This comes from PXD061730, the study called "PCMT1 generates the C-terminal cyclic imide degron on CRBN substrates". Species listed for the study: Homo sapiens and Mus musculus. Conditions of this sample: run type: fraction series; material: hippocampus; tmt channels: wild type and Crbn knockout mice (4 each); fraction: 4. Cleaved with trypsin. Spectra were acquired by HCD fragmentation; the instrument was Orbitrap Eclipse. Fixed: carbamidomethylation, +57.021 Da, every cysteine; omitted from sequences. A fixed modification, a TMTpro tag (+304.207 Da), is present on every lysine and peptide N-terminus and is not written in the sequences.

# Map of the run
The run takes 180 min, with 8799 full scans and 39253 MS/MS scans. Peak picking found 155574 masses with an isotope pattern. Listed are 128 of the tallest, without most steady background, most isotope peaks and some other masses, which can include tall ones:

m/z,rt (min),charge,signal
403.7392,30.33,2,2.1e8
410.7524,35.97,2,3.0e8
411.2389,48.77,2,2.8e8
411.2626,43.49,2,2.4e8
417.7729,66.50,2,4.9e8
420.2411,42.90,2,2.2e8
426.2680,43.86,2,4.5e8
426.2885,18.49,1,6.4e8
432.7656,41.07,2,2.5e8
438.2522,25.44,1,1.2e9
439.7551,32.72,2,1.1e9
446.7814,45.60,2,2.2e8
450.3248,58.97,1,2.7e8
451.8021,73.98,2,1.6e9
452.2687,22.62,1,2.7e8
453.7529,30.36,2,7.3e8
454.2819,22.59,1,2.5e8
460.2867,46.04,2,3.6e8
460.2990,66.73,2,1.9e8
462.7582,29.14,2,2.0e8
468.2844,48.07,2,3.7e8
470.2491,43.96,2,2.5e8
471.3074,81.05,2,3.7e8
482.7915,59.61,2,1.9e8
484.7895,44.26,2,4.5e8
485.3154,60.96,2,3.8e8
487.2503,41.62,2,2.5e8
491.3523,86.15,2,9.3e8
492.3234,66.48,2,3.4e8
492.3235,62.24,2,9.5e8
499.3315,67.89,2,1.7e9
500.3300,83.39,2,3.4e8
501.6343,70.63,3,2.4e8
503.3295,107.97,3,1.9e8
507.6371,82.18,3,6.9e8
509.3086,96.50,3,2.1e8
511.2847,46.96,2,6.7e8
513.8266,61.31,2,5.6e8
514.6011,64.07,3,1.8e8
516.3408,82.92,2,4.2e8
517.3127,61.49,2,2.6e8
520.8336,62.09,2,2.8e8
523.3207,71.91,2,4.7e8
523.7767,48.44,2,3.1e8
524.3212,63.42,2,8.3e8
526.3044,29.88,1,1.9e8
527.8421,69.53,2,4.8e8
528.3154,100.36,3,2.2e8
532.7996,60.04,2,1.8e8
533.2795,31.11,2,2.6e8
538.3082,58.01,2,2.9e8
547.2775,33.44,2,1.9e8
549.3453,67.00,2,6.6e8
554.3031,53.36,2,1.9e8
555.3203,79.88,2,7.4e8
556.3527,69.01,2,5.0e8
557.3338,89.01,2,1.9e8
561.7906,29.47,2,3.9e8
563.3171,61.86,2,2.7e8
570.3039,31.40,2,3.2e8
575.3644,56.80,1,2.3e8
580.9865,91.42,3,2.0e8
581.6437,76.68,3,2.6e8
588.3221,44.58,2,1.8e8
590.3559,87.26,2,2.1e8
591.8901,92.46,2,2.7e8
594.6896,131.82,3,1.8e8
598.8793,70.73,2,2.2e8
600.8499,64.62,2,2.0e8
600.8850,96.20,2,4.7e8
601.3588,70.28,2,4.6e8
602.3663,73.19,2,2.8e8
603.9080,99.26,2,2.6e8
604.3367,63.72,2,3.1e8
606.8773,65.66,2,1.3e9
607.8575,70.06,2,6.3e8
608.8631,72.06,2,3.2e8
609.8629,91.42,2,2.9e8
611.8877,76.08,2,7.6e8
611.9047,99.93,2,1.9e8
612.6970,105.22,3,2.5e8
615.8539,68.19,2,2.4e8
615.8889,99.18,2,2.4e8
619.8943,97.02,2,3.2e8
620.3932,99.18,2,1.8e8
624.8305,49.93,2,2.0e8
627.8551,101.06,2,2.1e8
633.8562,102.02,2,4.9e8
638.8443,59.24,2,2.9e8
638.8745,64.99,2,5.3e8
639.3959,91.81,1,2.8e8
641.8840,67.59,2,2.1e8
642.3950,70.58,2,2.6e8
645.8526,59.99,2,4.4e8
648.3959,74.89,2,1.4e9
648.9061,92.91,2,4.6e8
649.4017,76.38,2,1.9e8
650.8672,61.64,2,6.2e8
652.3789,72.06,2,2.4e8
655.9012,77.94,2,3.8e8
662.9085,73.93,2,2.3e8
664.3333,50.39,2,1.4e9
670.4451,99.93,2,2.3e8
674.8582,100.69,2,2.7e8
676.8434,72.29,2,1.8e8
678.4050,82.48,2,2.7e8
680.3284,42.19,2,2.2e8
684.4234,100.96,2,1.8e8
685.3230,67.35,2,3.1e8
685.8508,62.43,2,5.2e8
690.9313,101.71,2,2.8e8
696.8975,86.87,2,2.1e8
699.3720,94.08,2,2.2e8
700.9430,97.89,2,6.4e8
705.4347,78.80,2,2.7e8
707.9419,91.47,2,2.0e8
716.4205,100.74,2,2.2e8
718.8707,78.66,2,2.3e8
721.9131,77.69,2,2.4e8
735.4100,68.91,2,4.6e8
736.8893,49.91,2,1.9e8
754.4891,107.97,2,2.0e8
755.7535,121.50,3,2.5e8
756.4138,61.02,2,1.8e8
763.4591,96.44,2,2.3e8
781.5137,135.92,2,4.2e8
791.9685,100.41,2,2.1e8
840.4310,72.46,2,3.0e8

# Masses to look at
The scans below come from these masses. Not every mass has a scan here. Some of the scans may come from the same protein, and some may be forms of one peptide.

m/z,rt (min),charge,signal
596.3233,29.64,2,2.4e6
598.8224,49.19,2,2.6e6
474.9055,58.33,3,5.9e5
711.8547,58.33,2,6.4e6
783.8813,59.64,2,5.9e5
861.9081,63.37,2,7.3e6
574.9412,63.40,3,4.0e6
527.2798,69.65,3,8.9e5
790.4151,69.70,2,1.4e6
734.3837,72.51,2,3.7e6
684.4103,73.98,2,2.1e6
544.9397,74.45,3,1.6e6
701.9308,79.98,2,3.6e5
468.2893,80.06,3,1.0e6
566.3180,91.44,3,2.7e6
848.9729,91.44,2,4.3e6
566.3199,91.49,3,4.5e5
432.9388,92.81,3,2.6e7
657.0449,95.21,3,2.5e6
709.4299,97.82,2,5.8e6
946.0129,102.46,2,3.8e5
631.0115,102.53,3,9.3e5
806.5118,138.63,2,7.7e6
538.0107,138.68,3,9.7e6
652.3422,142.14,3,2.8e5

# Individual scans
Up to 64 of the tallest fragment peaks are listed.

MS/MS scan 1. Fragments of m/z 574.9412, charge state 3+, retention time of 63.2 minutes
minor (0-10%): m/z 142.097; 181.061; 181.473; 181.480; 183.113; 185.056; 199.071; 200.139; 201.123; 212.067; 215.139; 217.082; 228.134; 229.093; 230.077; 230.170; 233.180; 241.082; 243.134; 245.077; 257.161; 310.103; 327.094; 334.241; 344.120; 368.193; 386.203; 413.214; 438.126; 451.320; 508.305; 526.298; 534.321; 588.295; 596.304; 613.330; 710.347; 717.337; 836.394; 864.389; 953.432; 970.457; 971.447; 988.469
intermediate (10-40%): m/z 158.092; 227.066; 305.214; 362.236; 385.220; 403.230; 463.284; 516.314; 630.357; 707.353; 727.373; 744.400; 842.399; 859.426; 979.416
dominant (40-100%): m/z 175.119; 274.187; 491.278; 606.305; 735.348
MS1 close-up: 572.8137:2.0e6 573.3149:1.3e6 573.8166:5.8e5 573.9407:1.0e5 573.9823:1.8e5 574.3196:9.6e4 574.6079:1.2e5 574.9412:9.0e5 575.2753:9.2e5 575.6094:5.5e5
Best candidate: GEDEEDNNLEVR, confident, 99%
From: Dolichyl-diphosphooligosaccharide--protein glycosyltransferase subunit 1 (Rpn1, Q91YQ5)
Peaks accounted for: y1-NH3 = 158.09, y1 = 175.12, int NL-CO = 200.14, int LE-CO = 215.14, int ED-CO = 217.08, int ED-H2O = 227.07, int NL = 228.13, int NN = 229.09, int DN = 230.08, int LE = 243.13, int ED = 245.08, y2-NH3 = 257.16, y2 = 274.19, intact tag = 305.21, a1 = 334.24, int DNN = 344.12, b1 = 362.24, y3-H2O = 385.22, y3-NH3 = 386.20, y3 = 403.23, a2 = 463.28, b2 = 491.28, y4 = 516.31, b3-H2O = 588.30, b3 = 606.31, y5-NH3 = 613.33, y5 = 630.36, a4 = 707.35, b4-H2O = 717.34, y6-NH3 = 727.37, b4 = 735.35, y6 = 744.40, a5 = 836.39, y7-NH3 = 842.40, y7 = 859.43, b5 = 864.39, y8-H2O = 970.46, y8-NH3 = 971.45, b6 = 979.42, y8 = 988.47

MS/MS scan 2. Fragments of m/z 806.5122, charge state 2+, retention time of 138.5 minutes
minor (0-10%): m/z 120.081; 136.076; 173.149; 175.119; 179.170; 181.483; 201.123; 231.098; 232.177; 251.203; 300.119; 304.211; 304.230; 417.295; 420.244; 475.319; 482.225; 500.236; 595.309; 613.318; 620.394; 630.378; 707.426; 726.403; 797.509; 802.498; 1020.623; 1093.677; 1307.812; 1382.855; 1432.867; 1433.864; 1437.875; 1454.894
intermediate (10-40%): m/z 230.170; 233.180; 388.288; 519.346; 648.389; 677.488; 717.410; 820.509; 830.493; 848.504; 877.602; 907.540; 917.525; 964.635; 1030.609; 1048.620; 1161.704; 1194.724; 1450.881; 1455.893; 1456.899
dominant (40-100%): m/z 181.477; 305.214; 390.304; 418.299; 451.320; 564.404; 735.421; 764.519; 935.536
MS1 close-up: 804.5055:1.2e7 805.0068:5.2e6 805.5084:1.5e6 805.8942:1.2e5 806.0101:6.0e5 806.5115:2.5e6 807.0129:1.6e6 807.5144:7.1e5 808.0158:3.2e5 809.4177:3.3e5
Best candidate: ITESLSLLK, probable, 95%
From: Dynamin-like GTPase OPA1, mitochondrial (Opa1, P58281) (or a close relative)
Peaks accounted for: int SL = 201.12, int TE = 231.10, intact tag = 305.21, a1 = 390.30, b1 = 418.30, y1 = 451.32, b2 = 519.35, y2 = 564.40, a3 = 620.39, b3-H2O = 630.38, b3 = 648.39, y3 = 677.49, a4 = 707.43, b4-H2O = 717.41, b4 = 735.42, y4 = 764.52, precursor-H2O++ = 797.51, a5 = 820.51, b5-H2O = 830.49, b5 = 848.50, y5 = 877.60, a6 = 907.54, b6-H2O = 917.53, b6 = 935.54, y6 = 964.64, a7 = 1020.62, b7-H2O = 1030.61, b7 = 1048.62, y7 = 1093.68, b8 = 1161.70, y8 = 1194.72

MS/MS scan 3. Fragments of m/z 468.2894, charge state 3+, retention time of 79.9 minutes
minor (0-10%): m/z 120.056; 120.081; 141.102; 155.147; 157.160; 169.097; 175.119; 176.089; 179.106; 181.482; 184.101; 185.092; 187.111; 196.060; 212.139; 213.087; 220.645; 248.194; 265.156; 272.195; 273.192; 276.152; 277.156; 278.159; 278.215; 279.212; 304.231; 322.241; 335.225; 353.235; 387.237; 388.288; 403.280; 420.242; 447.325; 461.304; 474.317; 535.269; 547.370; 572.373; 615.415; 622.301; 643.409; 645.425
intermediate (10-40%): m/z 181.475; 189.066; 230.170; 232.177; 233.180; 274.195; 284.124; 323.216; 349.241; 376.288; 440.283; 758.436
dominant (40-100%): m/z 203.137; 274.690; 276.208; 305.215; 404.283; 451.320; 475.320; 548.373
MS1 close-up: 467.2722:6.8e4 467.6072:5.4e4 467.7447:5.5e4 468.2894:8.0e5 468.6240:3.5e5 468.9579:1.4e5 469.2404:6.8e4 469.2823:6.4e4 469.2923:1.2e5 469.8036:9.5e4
Best candidate: VAPADPPK, confident, 99%
From: Inverted formin-2 (Inf2, E9QLA5)
Peaks accounted for: int AP-CO = 141.10, int AP = 169.10, int DP-CO = 185.09, int DP = 213.09, y2++ = 274.69, int PAD = 284.12, intact tag = 305.22, y3++ = 323.22, a1 = 376.29, b1 = 404.28, a2 = 447.33, y1 = 451.32, b2 = 475.32, y2 = 548.37, b3 = 572.37, a4 = 615.42, b4 = 643.41, y3 = 645.43, b5 = 758.44

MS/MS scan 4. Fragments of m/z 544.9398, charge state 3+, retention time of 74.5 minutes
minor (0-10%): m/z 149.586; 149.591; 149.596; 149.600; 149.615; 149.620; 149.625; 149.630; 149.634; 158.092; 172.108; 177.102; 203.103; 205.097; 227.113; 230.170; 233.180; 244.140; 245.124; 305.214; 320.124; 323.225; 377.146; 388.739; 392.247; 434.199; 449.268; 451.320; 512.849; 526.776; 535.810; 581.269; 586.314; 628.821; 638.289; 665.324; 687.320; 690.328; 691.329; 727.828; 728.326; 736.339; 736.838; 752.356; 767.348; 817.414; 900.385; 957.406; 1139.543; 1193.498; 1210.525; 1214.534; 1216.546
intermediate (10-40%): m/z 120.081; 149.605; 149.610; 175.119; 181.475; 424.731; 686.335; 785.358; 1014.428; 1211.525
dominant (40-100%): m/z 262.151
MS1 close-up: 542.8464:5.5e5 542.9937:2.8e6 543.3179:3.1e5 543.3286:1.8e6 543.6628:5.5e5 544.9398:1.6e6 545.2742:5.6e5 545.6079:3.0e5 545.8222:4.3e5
Best candidate: no peptide assigned

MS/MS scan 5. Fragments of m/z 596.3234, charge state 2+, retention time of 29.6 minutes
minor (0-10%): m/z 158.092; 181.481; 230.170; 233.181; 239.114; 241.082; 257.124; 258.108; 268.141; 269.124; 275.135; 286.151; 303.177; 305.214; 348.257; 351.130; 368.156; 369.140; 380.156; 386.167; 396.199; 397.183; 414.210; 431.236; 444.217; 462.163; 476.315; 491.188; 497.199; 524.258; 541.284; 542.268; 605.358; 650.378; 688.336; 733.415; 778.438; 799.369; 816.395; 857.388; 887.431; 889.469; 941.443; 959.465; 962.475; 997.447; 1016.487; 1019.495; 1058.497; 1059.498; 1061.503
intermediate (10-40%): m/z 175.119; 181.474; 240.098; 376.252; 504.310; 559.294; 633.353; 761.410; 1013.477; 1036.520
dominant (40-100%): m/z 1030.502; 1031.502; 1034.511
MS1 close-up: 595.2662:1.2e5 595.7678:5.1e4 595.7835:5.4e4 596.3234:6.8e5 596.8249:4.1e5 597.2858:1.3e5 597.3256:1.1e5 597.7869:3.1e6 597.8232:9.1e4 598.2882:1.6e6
Best candidate: AQEQQQR, confident, 99%
From: Ribosome-binding protein 1 (Rrbp1, Q99PL5)
Peaks accounted for: y1-NH3 = 158.09, y1 = 175.12, y2-NH3 = 286.15, y2 = 303.18, intact tag = 305.21, a1 = 348.26, int QEQ-H2O = 368.16, b1 = 376.25, int QEQ = 386.17, y3-NH3 = 414.21, y3 = 431.24, a2 = 476.32, b2 = 504.31, y4-H2O = 541.28, y4-NH3 = 542.27, y4 = 559.29, a3 = 605.36, b3 = 633.35, y5 = 688.34, a4 = 733.42, b4 = 761.41, y6-NH3 = 799.37, y6 = 816.40, b5 = 889.47

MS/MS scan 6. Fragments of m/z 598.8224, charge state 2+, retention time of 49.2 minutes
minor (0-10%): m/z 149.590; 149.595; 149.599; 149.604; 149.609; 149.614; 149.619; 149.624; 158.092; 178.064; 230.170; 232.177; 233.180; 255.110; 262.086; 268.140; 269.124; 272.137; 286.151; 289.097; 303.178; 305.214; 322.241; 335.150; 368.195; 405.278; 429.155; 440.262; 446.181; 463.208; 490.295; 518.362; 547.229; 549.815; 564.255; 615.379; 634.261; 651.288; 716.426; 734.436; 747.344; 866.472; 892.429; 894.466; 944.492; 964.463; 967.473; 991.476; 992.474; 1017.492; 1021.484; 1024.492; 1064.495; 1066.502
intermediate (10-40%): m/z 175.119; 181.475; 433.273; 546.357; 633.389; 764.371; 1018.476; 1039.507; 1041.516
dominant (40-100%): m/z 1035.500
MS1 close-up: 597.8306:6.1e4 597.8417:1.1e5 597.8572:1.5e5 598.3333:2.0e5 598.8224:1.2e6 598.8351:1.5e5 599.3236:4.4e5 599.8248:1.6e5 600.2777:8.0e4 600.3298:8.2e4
Best candidate: QLSTCQR, confident, 99%
From: Rho guanine nucleotide exchange factor TIAM1 (Tiam1, Q60610)
Peaks accounted for: y1-NH3 = 158.09, y1 = 175.12, y2-NH3 = 286.15, y2 = 303.18, intact tag = 305.21, a1 = 405.28, b1 = 433.27, y3-NH3 = 446.18, y3 = 463.21, a2 = 518.36, b2 = 546.36, y4-NH3 = 547.23, y4 = 564.26, b3-H2O = 615.38, b3 = 633.39, y5-NH3 = 634.26, y5 = 651.29, b4-H2O = 716.43, b4 = 734.44, y6-NH3 = 747.34, y6 = 764.37, a5 = 866.47, b5 = 894.47

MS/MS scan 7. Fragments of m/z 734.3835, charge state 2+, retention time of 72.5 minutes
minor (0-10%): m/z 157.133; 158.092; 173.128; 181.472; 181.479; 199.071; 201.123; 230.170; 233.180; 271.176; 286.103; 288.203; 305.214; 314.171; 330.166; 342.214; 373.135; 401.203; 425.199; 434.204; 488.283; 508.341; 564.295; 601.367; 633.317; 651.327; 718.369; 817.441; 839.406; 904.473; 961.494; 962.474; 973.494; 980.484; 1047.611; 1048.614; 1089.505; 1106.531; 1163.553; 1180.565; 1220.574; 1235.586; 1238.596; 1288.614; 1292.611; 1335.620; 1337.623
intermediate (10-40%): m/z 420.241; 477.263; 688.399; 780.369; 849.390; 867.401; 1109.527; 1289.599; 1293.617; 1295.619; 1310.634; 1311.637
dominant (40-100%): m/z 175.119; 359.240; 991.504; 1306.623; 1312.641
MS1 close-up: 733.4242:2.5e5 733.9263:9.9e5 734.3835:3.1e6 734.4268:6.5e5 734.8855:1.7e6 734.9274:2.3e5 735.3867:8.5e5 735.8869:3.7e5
Best candidate: GN(deam)SSESIEAIR, confident, 99%
From: Dynamin-like GTPase OPA1, mitochondrial (Opa1, P58281)
Peaks accounted for: y1-NH3 = 158.09, int SI-CO = 173.13, y1 = 175.12, int SI = 201.12, y2-NH3 = 271.18, y2 = 288.20, intact tag = 305.21, int IEA = 314.17, int ESI = 330.17, y3-NH3 = 342.21, y3 = 359.24, int SIEA = 401.20, b2 = 477.26, y4 = 488.28, b3 = 564.30, y5 = 601.37, b4-H2O = 633.32, b4 = 651.33, y6 = 688.40, b5 = 780.37, y7 = 817.44, a6 = 839.41, b6-H2O = 849.39, b6 = 867.40, y8 = 904.47, b7-H2O = 962.47, y9-H2O = 973.49, b7 = 980.48, y9 = 991.50, y10-NH3 = 1089.51, y10 = 1106.53, b8 = 1109.53, b9 = 1180.57

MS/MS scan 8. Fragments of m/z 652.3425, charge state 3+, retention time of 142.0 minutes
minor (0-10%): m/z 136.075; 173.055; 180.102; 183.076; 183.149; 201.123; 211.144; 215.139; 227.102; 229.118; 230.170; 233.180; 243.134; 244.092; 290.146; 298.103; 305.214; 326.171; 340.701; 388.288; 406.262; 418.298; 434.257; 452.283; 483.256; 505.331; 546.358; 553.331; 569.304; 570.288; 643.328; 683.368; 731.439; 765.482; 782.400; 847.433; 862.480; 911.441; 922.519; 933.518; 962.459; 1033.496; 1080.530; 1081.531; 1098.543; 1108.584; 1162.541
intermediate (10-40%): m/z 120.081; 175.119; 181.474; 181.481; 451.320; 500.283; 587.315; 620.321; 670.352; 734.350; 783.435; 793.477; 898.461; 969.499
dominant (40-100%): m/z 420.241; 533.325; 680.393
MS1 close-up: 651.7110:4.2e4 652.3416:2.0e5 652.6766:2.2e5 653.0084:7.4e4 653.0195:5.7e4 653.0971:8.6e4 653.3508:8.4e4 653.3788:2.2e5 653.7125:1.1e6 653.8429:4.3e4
Best candidate: DLFIEADLM(ox)SPLDR, confident, 99%
From: Vacuolar protein sorting-associated protein 33B (Vps33b, P59016)
Peaks accounted for: Imm-F = 120.08, y1 = 175.12, int PL-CO = 183.15, int DL-CO = 201.12, int PL = 211.14, int IE-CO = 215.14, int DL = 229.12, int IE = 243.13, y2 = 290.15, intact tag = 305.21, int PLD = 326.17, b1 = 420.24, y4-NH3 = 483.26, y4 = 500.28, a2 = 505.33, b2 = 533.33, y5-H2O = 569.30, y5-NH3 = 570.29, y5 = 587.32, y6-CH4SO = 670.35, b3 = 680.39, y6 = 734.35, a4 = 765.48, y7-CH4SO = 783.44, b4 = 793.48, y7 = 847.43, y8-CH4SO = 898.46, b5 = 922.52, y8 = 962.46, y9-CH4SO = 969.50, y9 = 1033.50, y10-CH4SO = 1098.54, b7 = 1108.58, y10 = 1162.54

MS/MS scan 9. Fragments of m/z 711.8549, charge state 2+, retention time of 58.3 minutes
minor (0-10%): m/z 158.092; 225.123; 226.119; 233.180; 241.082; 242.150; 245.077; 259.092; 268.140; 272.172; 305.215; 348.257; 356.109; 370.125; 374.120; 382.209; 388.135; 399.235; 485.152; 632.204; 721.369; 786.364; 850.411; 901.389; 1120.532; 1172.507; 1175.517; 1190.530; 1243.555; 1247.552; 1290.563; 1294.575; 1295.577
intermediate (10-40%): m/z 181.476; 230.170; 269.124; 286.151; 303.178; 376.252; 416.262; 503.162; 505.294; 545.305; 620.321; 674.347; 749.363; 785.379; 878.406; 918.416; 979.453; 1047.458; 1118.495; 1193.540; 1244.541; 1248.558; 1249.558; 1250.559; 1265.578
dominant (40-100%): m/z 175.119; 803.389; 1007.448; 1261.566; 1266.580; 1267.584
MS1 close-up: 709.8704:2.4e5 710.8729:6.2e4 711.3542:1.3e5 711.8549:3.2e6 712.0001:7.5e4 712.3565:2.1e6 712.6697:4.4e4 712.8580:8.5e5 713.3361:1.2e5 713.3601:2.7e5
Best candidate: AEDEEELQR, confident, 99%
From: Inverted formin-2 (Inf2, E9QLA5)
Peaks accounted for: y1-NH3 = 158.09, y1 = 175.12, int EE-H2O = 241.08, int LQ = 242.15, int ED = 245.08, int EE = 259.09, y2-NH3 = 286.15, y2 = 303.18, intact tag = 305.22, a1 = 348.26, int EDE-H2O = 356.11, int EEE-H2O = 370.13, int EDE = 374.12, b1 = 376.25, int EEE = 388.14, y3-NH3 = 399.24, y3 = 416.26, int EDEE = 503.16, b2 = 505.29, y4 = 545.31, b3 = 620.32, y5 = 674.35, a4 = 721.37, b4 = 749.36, y6-H2O = 785.38, y6-NH3 = 786.36, y6 = 803.39, a5 = 850.41, b5 = 878.41, y7-NH3 = 901.39, y7 = 918.42, a6 = 979.45, b6 = 1007.45, y8 = 1047.46, b7 = 1120.53

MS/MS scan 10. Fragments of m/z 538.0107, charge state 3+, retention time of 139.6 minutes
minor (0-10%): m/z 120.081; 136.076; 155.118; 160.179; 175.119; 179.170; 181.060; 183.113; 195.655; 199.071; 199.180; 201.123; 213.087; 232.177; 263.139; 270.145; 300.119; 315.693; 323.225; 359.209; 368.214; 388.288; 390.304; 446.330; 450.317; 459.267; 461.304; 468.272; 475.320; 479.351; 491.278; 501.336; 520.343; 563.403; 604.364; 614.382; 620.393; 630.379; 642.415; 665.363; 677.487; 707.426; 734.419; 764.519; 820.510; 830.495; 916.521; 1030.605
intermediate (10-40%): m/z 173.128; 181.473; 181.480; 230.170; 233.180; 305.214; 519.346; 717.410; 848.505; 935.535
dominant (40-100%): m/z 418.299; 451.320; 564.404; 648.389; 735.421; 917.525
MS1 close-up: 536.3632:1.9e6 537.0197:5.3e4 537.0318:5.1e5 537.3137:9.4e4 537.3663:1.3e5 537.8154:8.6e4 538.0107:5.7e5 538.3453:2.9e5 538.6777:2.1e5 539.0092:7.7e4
Same neutral mass as scan 2, at another charge. Shared peaks include scan 2's b3, b4, b5, b6, y1, y2, y3 and y4.
Best candidate: ITESLSLLK, probable, 95%
From: Dynamin-like GTPase OPA1, mitochondrial (Opa1, P58281) (or a close relative)
Peaks accounted for: int SL-CO = 173.13, int SL-H2O = 183.11, int SL = 201.12, intact tag = 305.21, a1 = 390.30, b1 = 418.30, y1 = 451.32, b2-H2O = 501.34, b2 = 519.35, y2 = 564.40, a3 = 620.39, b3-H2O = 630.38, b3 = 648.39, y3 = 677.49, a4 = 707.43, b4-H2O = 717.41, b4 = 735.42, y4 = 764.52, a5 = 820.51, b5-H2O = 830.50, b5 = 848.51, b6-H2O = 917.53, b6 = 935.54, b7-H2O = 1030.61

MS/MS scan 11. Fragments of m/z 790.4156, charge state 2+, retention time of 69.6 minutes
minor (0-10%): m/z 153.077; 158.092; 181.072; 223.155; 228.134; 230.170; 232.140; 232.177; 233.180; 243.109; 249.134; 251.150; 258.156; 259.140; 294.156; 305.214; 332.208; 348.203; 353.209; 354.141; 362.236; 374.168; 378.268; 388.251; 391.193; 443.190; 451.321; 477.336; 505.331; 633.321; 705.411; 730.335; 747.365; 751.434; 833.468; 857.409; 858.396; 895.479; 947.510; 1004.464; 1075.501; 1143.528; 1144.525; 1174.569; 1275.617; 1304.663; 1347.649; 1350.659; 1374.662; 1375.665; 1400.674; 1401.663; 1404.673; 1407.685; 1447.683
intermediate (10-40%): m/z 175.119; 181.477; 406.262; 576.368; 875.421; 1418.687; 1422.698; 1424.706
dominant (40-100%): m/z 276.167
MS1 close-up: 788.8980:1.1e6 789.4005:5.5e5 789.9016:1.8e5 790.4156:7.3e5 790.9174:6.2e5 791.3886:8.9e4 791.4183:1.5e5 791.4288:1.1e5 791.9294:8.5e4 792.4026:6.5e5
Best candidate: TVAEQNLEDTR, confident, 99%
From: Golgin subfamily A member 1 (Golga1, Q9CW79)
Peaks accounted for: y1-NH3 = 158.09, y1 = 175.12, int NL = 228.13, int QN = 243.11, y2-H2O = 258.16, y2-NH3 = 259.14, y2 = 276.17, intact tag = 305.21, y3-NH3 = 374.17, a1 = 378.27, y3 = 391.19, b1 = 406.26, int AEQN = 443.19, a2 = 477.34, b2 = 505.33, b3 = 576.37, y5 = 633.32, b4 = 705.41, y6-NH3 = 730.34, y6 = 747.37, b5 = 833.47, y7-H2O = 857.41, y7-NH3 = 858.40, y7 = 875.42, b6 = 947.51, y8 = 1004.46, y9 = 1075.50, y10 = 1174.57, b9 = 1304.66

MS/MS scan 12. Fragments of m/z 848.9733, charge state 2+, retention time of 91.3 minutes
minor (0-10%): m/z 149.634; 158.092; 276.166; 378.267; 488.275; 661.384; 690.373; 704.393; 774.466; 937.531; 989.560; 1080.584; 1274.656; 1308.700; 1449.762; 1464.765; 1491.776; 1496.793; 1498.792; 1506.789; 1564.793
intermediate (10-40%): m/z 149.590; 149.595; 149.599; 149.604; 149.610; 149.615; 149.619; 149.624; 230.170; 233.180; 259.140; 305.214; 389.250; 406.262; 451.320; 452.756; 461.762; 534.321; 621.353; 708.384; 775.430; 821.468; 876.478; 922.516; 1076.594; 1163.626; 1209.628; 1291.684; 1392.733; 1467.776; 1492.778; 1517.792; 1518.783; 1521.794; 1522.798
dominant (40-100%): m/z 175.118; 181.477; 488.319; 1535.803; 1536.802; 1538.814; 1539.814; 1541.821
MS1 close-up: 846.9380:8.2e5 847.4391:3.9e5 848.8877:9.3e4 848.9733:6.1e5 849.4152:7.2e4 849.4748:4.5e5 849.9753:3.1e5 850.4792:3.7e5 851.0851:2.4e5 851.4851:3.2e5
Best candidate: TQSSLTASEVLTR, confident, 99%
From: Leucine zipper protein 1 (Luzp1, Q8R4U7)
Peaks accounted for: y1-NH3 = 158.09, y1 = 175.12, y2-NH3 = 259.14, y2 = 276.17, intact tag = 305.21, a1 = 378.27, y3 = 389.25, b1 = 406.26, y4 = 488.32, b2 = 534.32, b3 = 621.35, b4-H2O = 690.37, y6 = 704.39, b4 = 708.38, y7 = 775.43, b5 = 821.47, y8 = 876.48, b6 = 922.52, y9 = 989.56, y10 = 1076.59, b8 = 1080.58, y11 = 1163.63, b9 = 1209.63, y12-NH3 = 1274.66, y12 = 1291.68, b10 = 1308.70

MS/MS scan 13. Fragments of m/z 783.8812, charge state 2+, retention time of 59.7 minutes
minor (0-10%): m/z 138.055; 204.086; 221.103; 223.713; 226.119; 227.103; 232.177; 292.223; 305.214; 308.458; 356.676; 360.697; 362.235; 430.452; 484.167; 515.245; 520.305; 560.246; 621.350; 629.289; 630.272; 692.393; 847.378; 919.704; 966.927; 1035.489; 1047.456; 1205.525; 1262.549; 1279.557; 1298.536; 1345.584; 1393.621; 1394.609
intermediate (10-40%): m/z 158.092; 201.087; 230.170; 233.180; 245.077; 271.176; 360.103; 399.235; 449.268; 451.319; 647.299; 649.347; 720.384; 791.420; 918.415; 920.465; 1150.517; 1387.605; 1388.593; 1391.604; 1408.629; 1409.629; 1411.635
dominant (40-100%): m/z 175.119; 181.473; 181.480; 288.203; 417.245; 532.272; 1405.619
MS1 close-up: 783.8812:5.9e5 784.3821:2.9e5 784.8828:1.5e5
Best candidate: GSAEAAEDDEIR, confident, 99%
From: Protocadherin-16 (Dchs1, E9PVD3)
Peaks accounted for: y1-NH3 = 158.09, y1 = 175.12, int AE = 201.09, int ED = 245.08, y2-NH3 = 271.18, y2 = 288.20, intact tag = 305.21, int EDD = 360.10, b1 = 362.24, y3-H2O = 399.24, y3 = 417.25, b2 = 449.27, y4-NH3 = 515.25, b3 = 520.31, y4 = 532.27, a4 = 621.35, y5-H2O = 629.29, y5-NH3 = 630.27, y5 = 647.30, b4 = 649.35, a5 = 692.39, b5 = 720.38, b6 = 791.42, y7 = 847.38, y8 = 918.42, b7 = 920.47, b8 = 1035.49, y9 = 1047.46, b9 = 1150.52, y11 = 1205.53, b10 = 1279.56

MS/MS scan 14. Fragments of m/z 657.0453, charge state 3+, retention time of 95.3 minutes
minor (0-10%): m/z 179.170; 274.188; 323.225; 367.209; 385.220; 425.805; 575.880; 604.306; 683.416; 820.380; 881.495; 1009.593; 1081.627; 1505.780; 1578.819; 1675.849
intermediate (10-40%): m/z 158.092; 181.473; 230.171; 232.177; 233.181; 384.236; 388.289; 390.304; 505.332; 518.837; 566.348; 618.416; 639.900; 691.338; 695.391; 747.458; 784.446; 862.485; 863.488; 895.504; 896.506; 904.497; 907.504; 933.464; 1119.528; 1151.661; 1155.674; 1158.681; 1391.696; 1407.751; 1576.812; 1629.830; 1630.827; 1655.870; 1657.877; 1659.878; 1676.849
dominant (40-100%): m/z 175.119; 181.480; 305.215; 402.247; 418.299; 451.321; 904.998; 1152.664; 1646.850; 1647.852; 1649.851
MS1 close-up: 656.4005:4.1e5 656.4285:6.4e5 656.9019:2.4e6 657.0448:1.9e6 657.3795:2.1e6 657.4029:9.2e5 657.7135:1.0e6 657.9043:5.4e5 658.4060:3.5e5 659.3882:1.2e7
Best candidate: LKGELESSDQVR, confident, 99%
From: Ribosome-binding protein 1 (Rrbp1, Q99PL5)
Peaks accounted for: y1-NH3 = 158.09, y1 = 175.12, y2 = 274.19, intact tag = 305.22, y3-H2O = 384.24, y3-NH3 = 385.22, a1 = 390.30, y3 = 402.25, b1 = 418.30, b2++ = 425.81, b4++ = 518.84, y5 = 604.31, b6++ = 639.90, b7++ = 683.42, y6 = 691.34, b9++ = 784.45, y7 = 820.38, y8 = 933.46, y10 = 1119.53

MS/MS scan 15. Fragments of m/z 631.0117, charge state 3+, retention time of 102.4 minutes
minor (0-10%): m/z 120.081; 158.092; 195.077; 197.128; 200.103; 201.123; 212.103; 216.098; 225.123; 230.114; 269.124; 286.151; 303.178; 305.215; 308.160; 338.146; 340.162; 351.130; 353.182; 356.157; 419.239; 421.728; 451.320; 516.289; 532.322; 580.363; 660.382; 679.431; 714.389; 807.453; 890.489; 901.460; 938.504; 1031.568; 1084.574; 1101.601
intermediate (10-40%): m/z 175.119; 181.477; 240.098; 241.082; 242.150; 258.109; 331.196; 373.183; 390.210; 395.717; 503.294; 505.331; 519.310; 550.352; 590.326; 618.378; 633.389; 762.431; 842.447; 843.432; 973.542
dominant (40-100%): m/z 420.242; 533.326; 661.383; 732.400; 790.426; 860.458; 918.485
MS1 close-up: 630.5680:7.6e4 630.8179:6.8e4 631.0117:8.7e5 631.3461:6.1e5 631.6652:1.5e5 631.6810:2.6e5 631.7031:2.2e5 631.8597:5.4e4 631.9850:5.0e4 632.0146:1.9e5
Best candidate: DLQEQLQAASISQR, confident, 99%
From: Rho guanine nucleotide exchange factor TIAM1 (Tiam1, Q60610)
Peaks accounted for: y1-NH3 = 158.09, y1 = 175.12, int QA = 200.10, int SI = 201.12, int AAS-H2O = 212.10, int SQ = 216.10, int AAS = 230.11, int QE-H2O = 240.10, int LQ = 242.15, int QE = 258.11, y2-NH3 = 286.15, y2 = 303.18, intact tag = 305.22, y3-NH3 = 373.18, y3 = 390.21, b1 = 420.24, y8-H2O++ = 421.73, y4 = 503.29, a2 = 505.33, b2 = 533.33, y5 = 590.33, a3 = 633.39, b3 = 661.38, y7-H2O = 714.39, y7 = 732.40, a4 = 762.43, b4 = 790.43, y8-H2O = 842.45, y8-NH3 = 843.43, y8 = 860.46, a5 = 890.49, b5-NH3 = 901.46, b5 = 918.49, y9 = 973.54, b6 = 1031.57, y10-NH3 = 1084.57, y10 = 1101.60

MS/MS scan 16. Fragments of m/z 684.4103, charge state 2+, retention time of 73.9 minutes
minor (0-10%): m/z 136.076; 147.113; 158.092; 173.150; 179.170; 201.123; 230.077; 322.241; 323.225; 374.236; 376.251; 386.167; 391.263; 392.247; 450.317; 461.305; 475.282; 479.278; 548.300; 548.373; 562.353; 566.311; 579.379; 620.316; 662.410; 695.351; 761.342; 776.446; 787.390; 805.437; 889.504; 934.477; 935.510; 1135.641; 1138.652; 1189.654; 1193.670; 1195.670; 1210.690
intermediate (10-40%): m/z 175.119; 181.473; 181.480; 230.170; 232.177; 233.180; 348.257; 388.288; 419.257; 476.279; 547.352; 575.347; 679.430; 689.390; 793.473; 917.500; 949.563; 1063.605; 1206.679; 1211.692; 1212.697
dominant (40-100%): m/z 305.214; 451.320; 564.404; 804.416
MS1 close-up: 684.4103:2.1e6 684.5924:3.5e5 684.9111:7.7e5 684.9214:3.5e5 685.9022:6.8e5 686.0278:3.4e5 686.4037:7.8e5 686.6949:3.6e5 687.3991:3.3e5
Best candidate: NGVNDIK, confident, 99%
From: cAMP-dependent protein kinase catalytic subunit alpha (Prkaca, P05132)
Peaks accounted for: int ND = 230.08, intact tag = 305.21, int GVND = 386.17, a1 = 391.26, b1 = 419.26, y1 = 451.32, y6++ = 475.28, b2 = 476.28, a3 = 547.35, y2 = 564.40, b3 = 575.35, y3-NH3 = 662.41, y3 = 679.43, b4 = 689.39, y4-NH3 = 776.45, b5-NH3 = 787.39, y4 = 793.47, b5 = 804.42, a6 = 889.50, b6 = 917.50, y6 = 949.56

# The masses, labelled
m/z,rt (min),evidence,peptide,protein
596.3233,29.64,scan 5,AQEQQQR,Rrbp1
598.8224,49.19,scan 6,QLSTCQR,Tiam1
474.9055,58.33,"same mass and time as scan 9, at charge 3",AEDEEELQR,Inf2
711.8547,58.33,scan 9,AEDEEELQR,Inf2
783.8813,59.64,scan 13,GSAEAAEDDEIR,Dchs1
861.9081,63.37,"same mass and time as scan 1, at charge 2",GEDEEDNNLEVR,Rpn1
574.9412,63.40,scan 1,GEDEEDNNLEVR,Rpn1
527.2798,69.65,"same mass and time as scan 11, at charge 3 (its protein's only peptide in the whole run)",TVAEQNLEDTR,Golga1 (rests on one peptide)
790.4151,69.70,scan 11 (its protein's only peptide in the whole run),TVAEQNLEDTR,Golga1 (rests on one peptide)
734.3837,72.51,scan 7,GN(deam)SSESIEAIR,Opa1
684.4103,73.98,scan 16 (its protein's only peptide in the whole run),NGVNDIK,Prkaca (rests on one peptide)
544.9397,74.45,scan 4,unlabelled,-
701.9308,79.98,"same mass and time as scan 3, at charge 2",VAPADPPK,Inf2
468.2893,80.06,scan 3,VAPADPPK,Inf2
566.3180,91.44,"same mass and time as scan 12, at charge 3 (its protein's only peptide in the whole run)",TQSSLTASEVLTR,Luzp1 (rests on one peptide)
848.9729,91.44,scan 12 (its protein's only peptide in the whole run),TQSSLTASEVLTR,Luzp1 (rests on one peptide)
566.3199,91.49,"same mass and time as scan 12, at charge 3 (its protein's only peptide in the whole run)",TQSSLTASEVLTR,Luzp1 (rests on one peptide)
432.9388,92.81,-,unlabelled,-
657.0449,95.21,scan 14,LKGELESSDQVR,Rrbp1
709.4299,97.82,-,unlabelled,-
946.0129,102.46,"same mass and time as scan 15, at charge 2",DLQEQLQAASISQR,Tiam1
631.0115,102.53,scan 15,DLQEQLQAASISQR,Tiam1
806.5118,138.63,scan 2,ITESLSLLK,Opa1 (or a close relative)
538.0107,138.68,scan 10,ITESLSLLK,Opa1 (or a close relative)
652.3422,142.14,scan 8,DLFIEADLM(ox)SPLDR,Vps33b

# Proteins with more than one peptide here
- Scans 2, 7 and 10: 2 peptides of Dynamin-like GTPase OPA1, mitochondrial (Opa1, P58281). These scans cover residues 172-180 and 506-516 of its 960 residues. 1 of the peptides could also come from a close relative.
- Scans 3 and 9: 2 peptides of Inverted formin-2 (Inf2, E9QLA5). These scans cover residues 253-261 and 1033-1040 of its 1271 residues.
- Scans 5 and 14: 2 peptides of Ribosome-binding protein 1 (Rrbp1, Q99PL5). These scans cover residues 1111-1117 and 1383-1394 of its 1605 residues.
- Scans 6 and 15: 2 peptides of Rho guanine nucleotide exchange factor TIAM1 (Tiam1, Q60610). These scans cover residues 222-228 and 1523-1536 of its 1591 residues.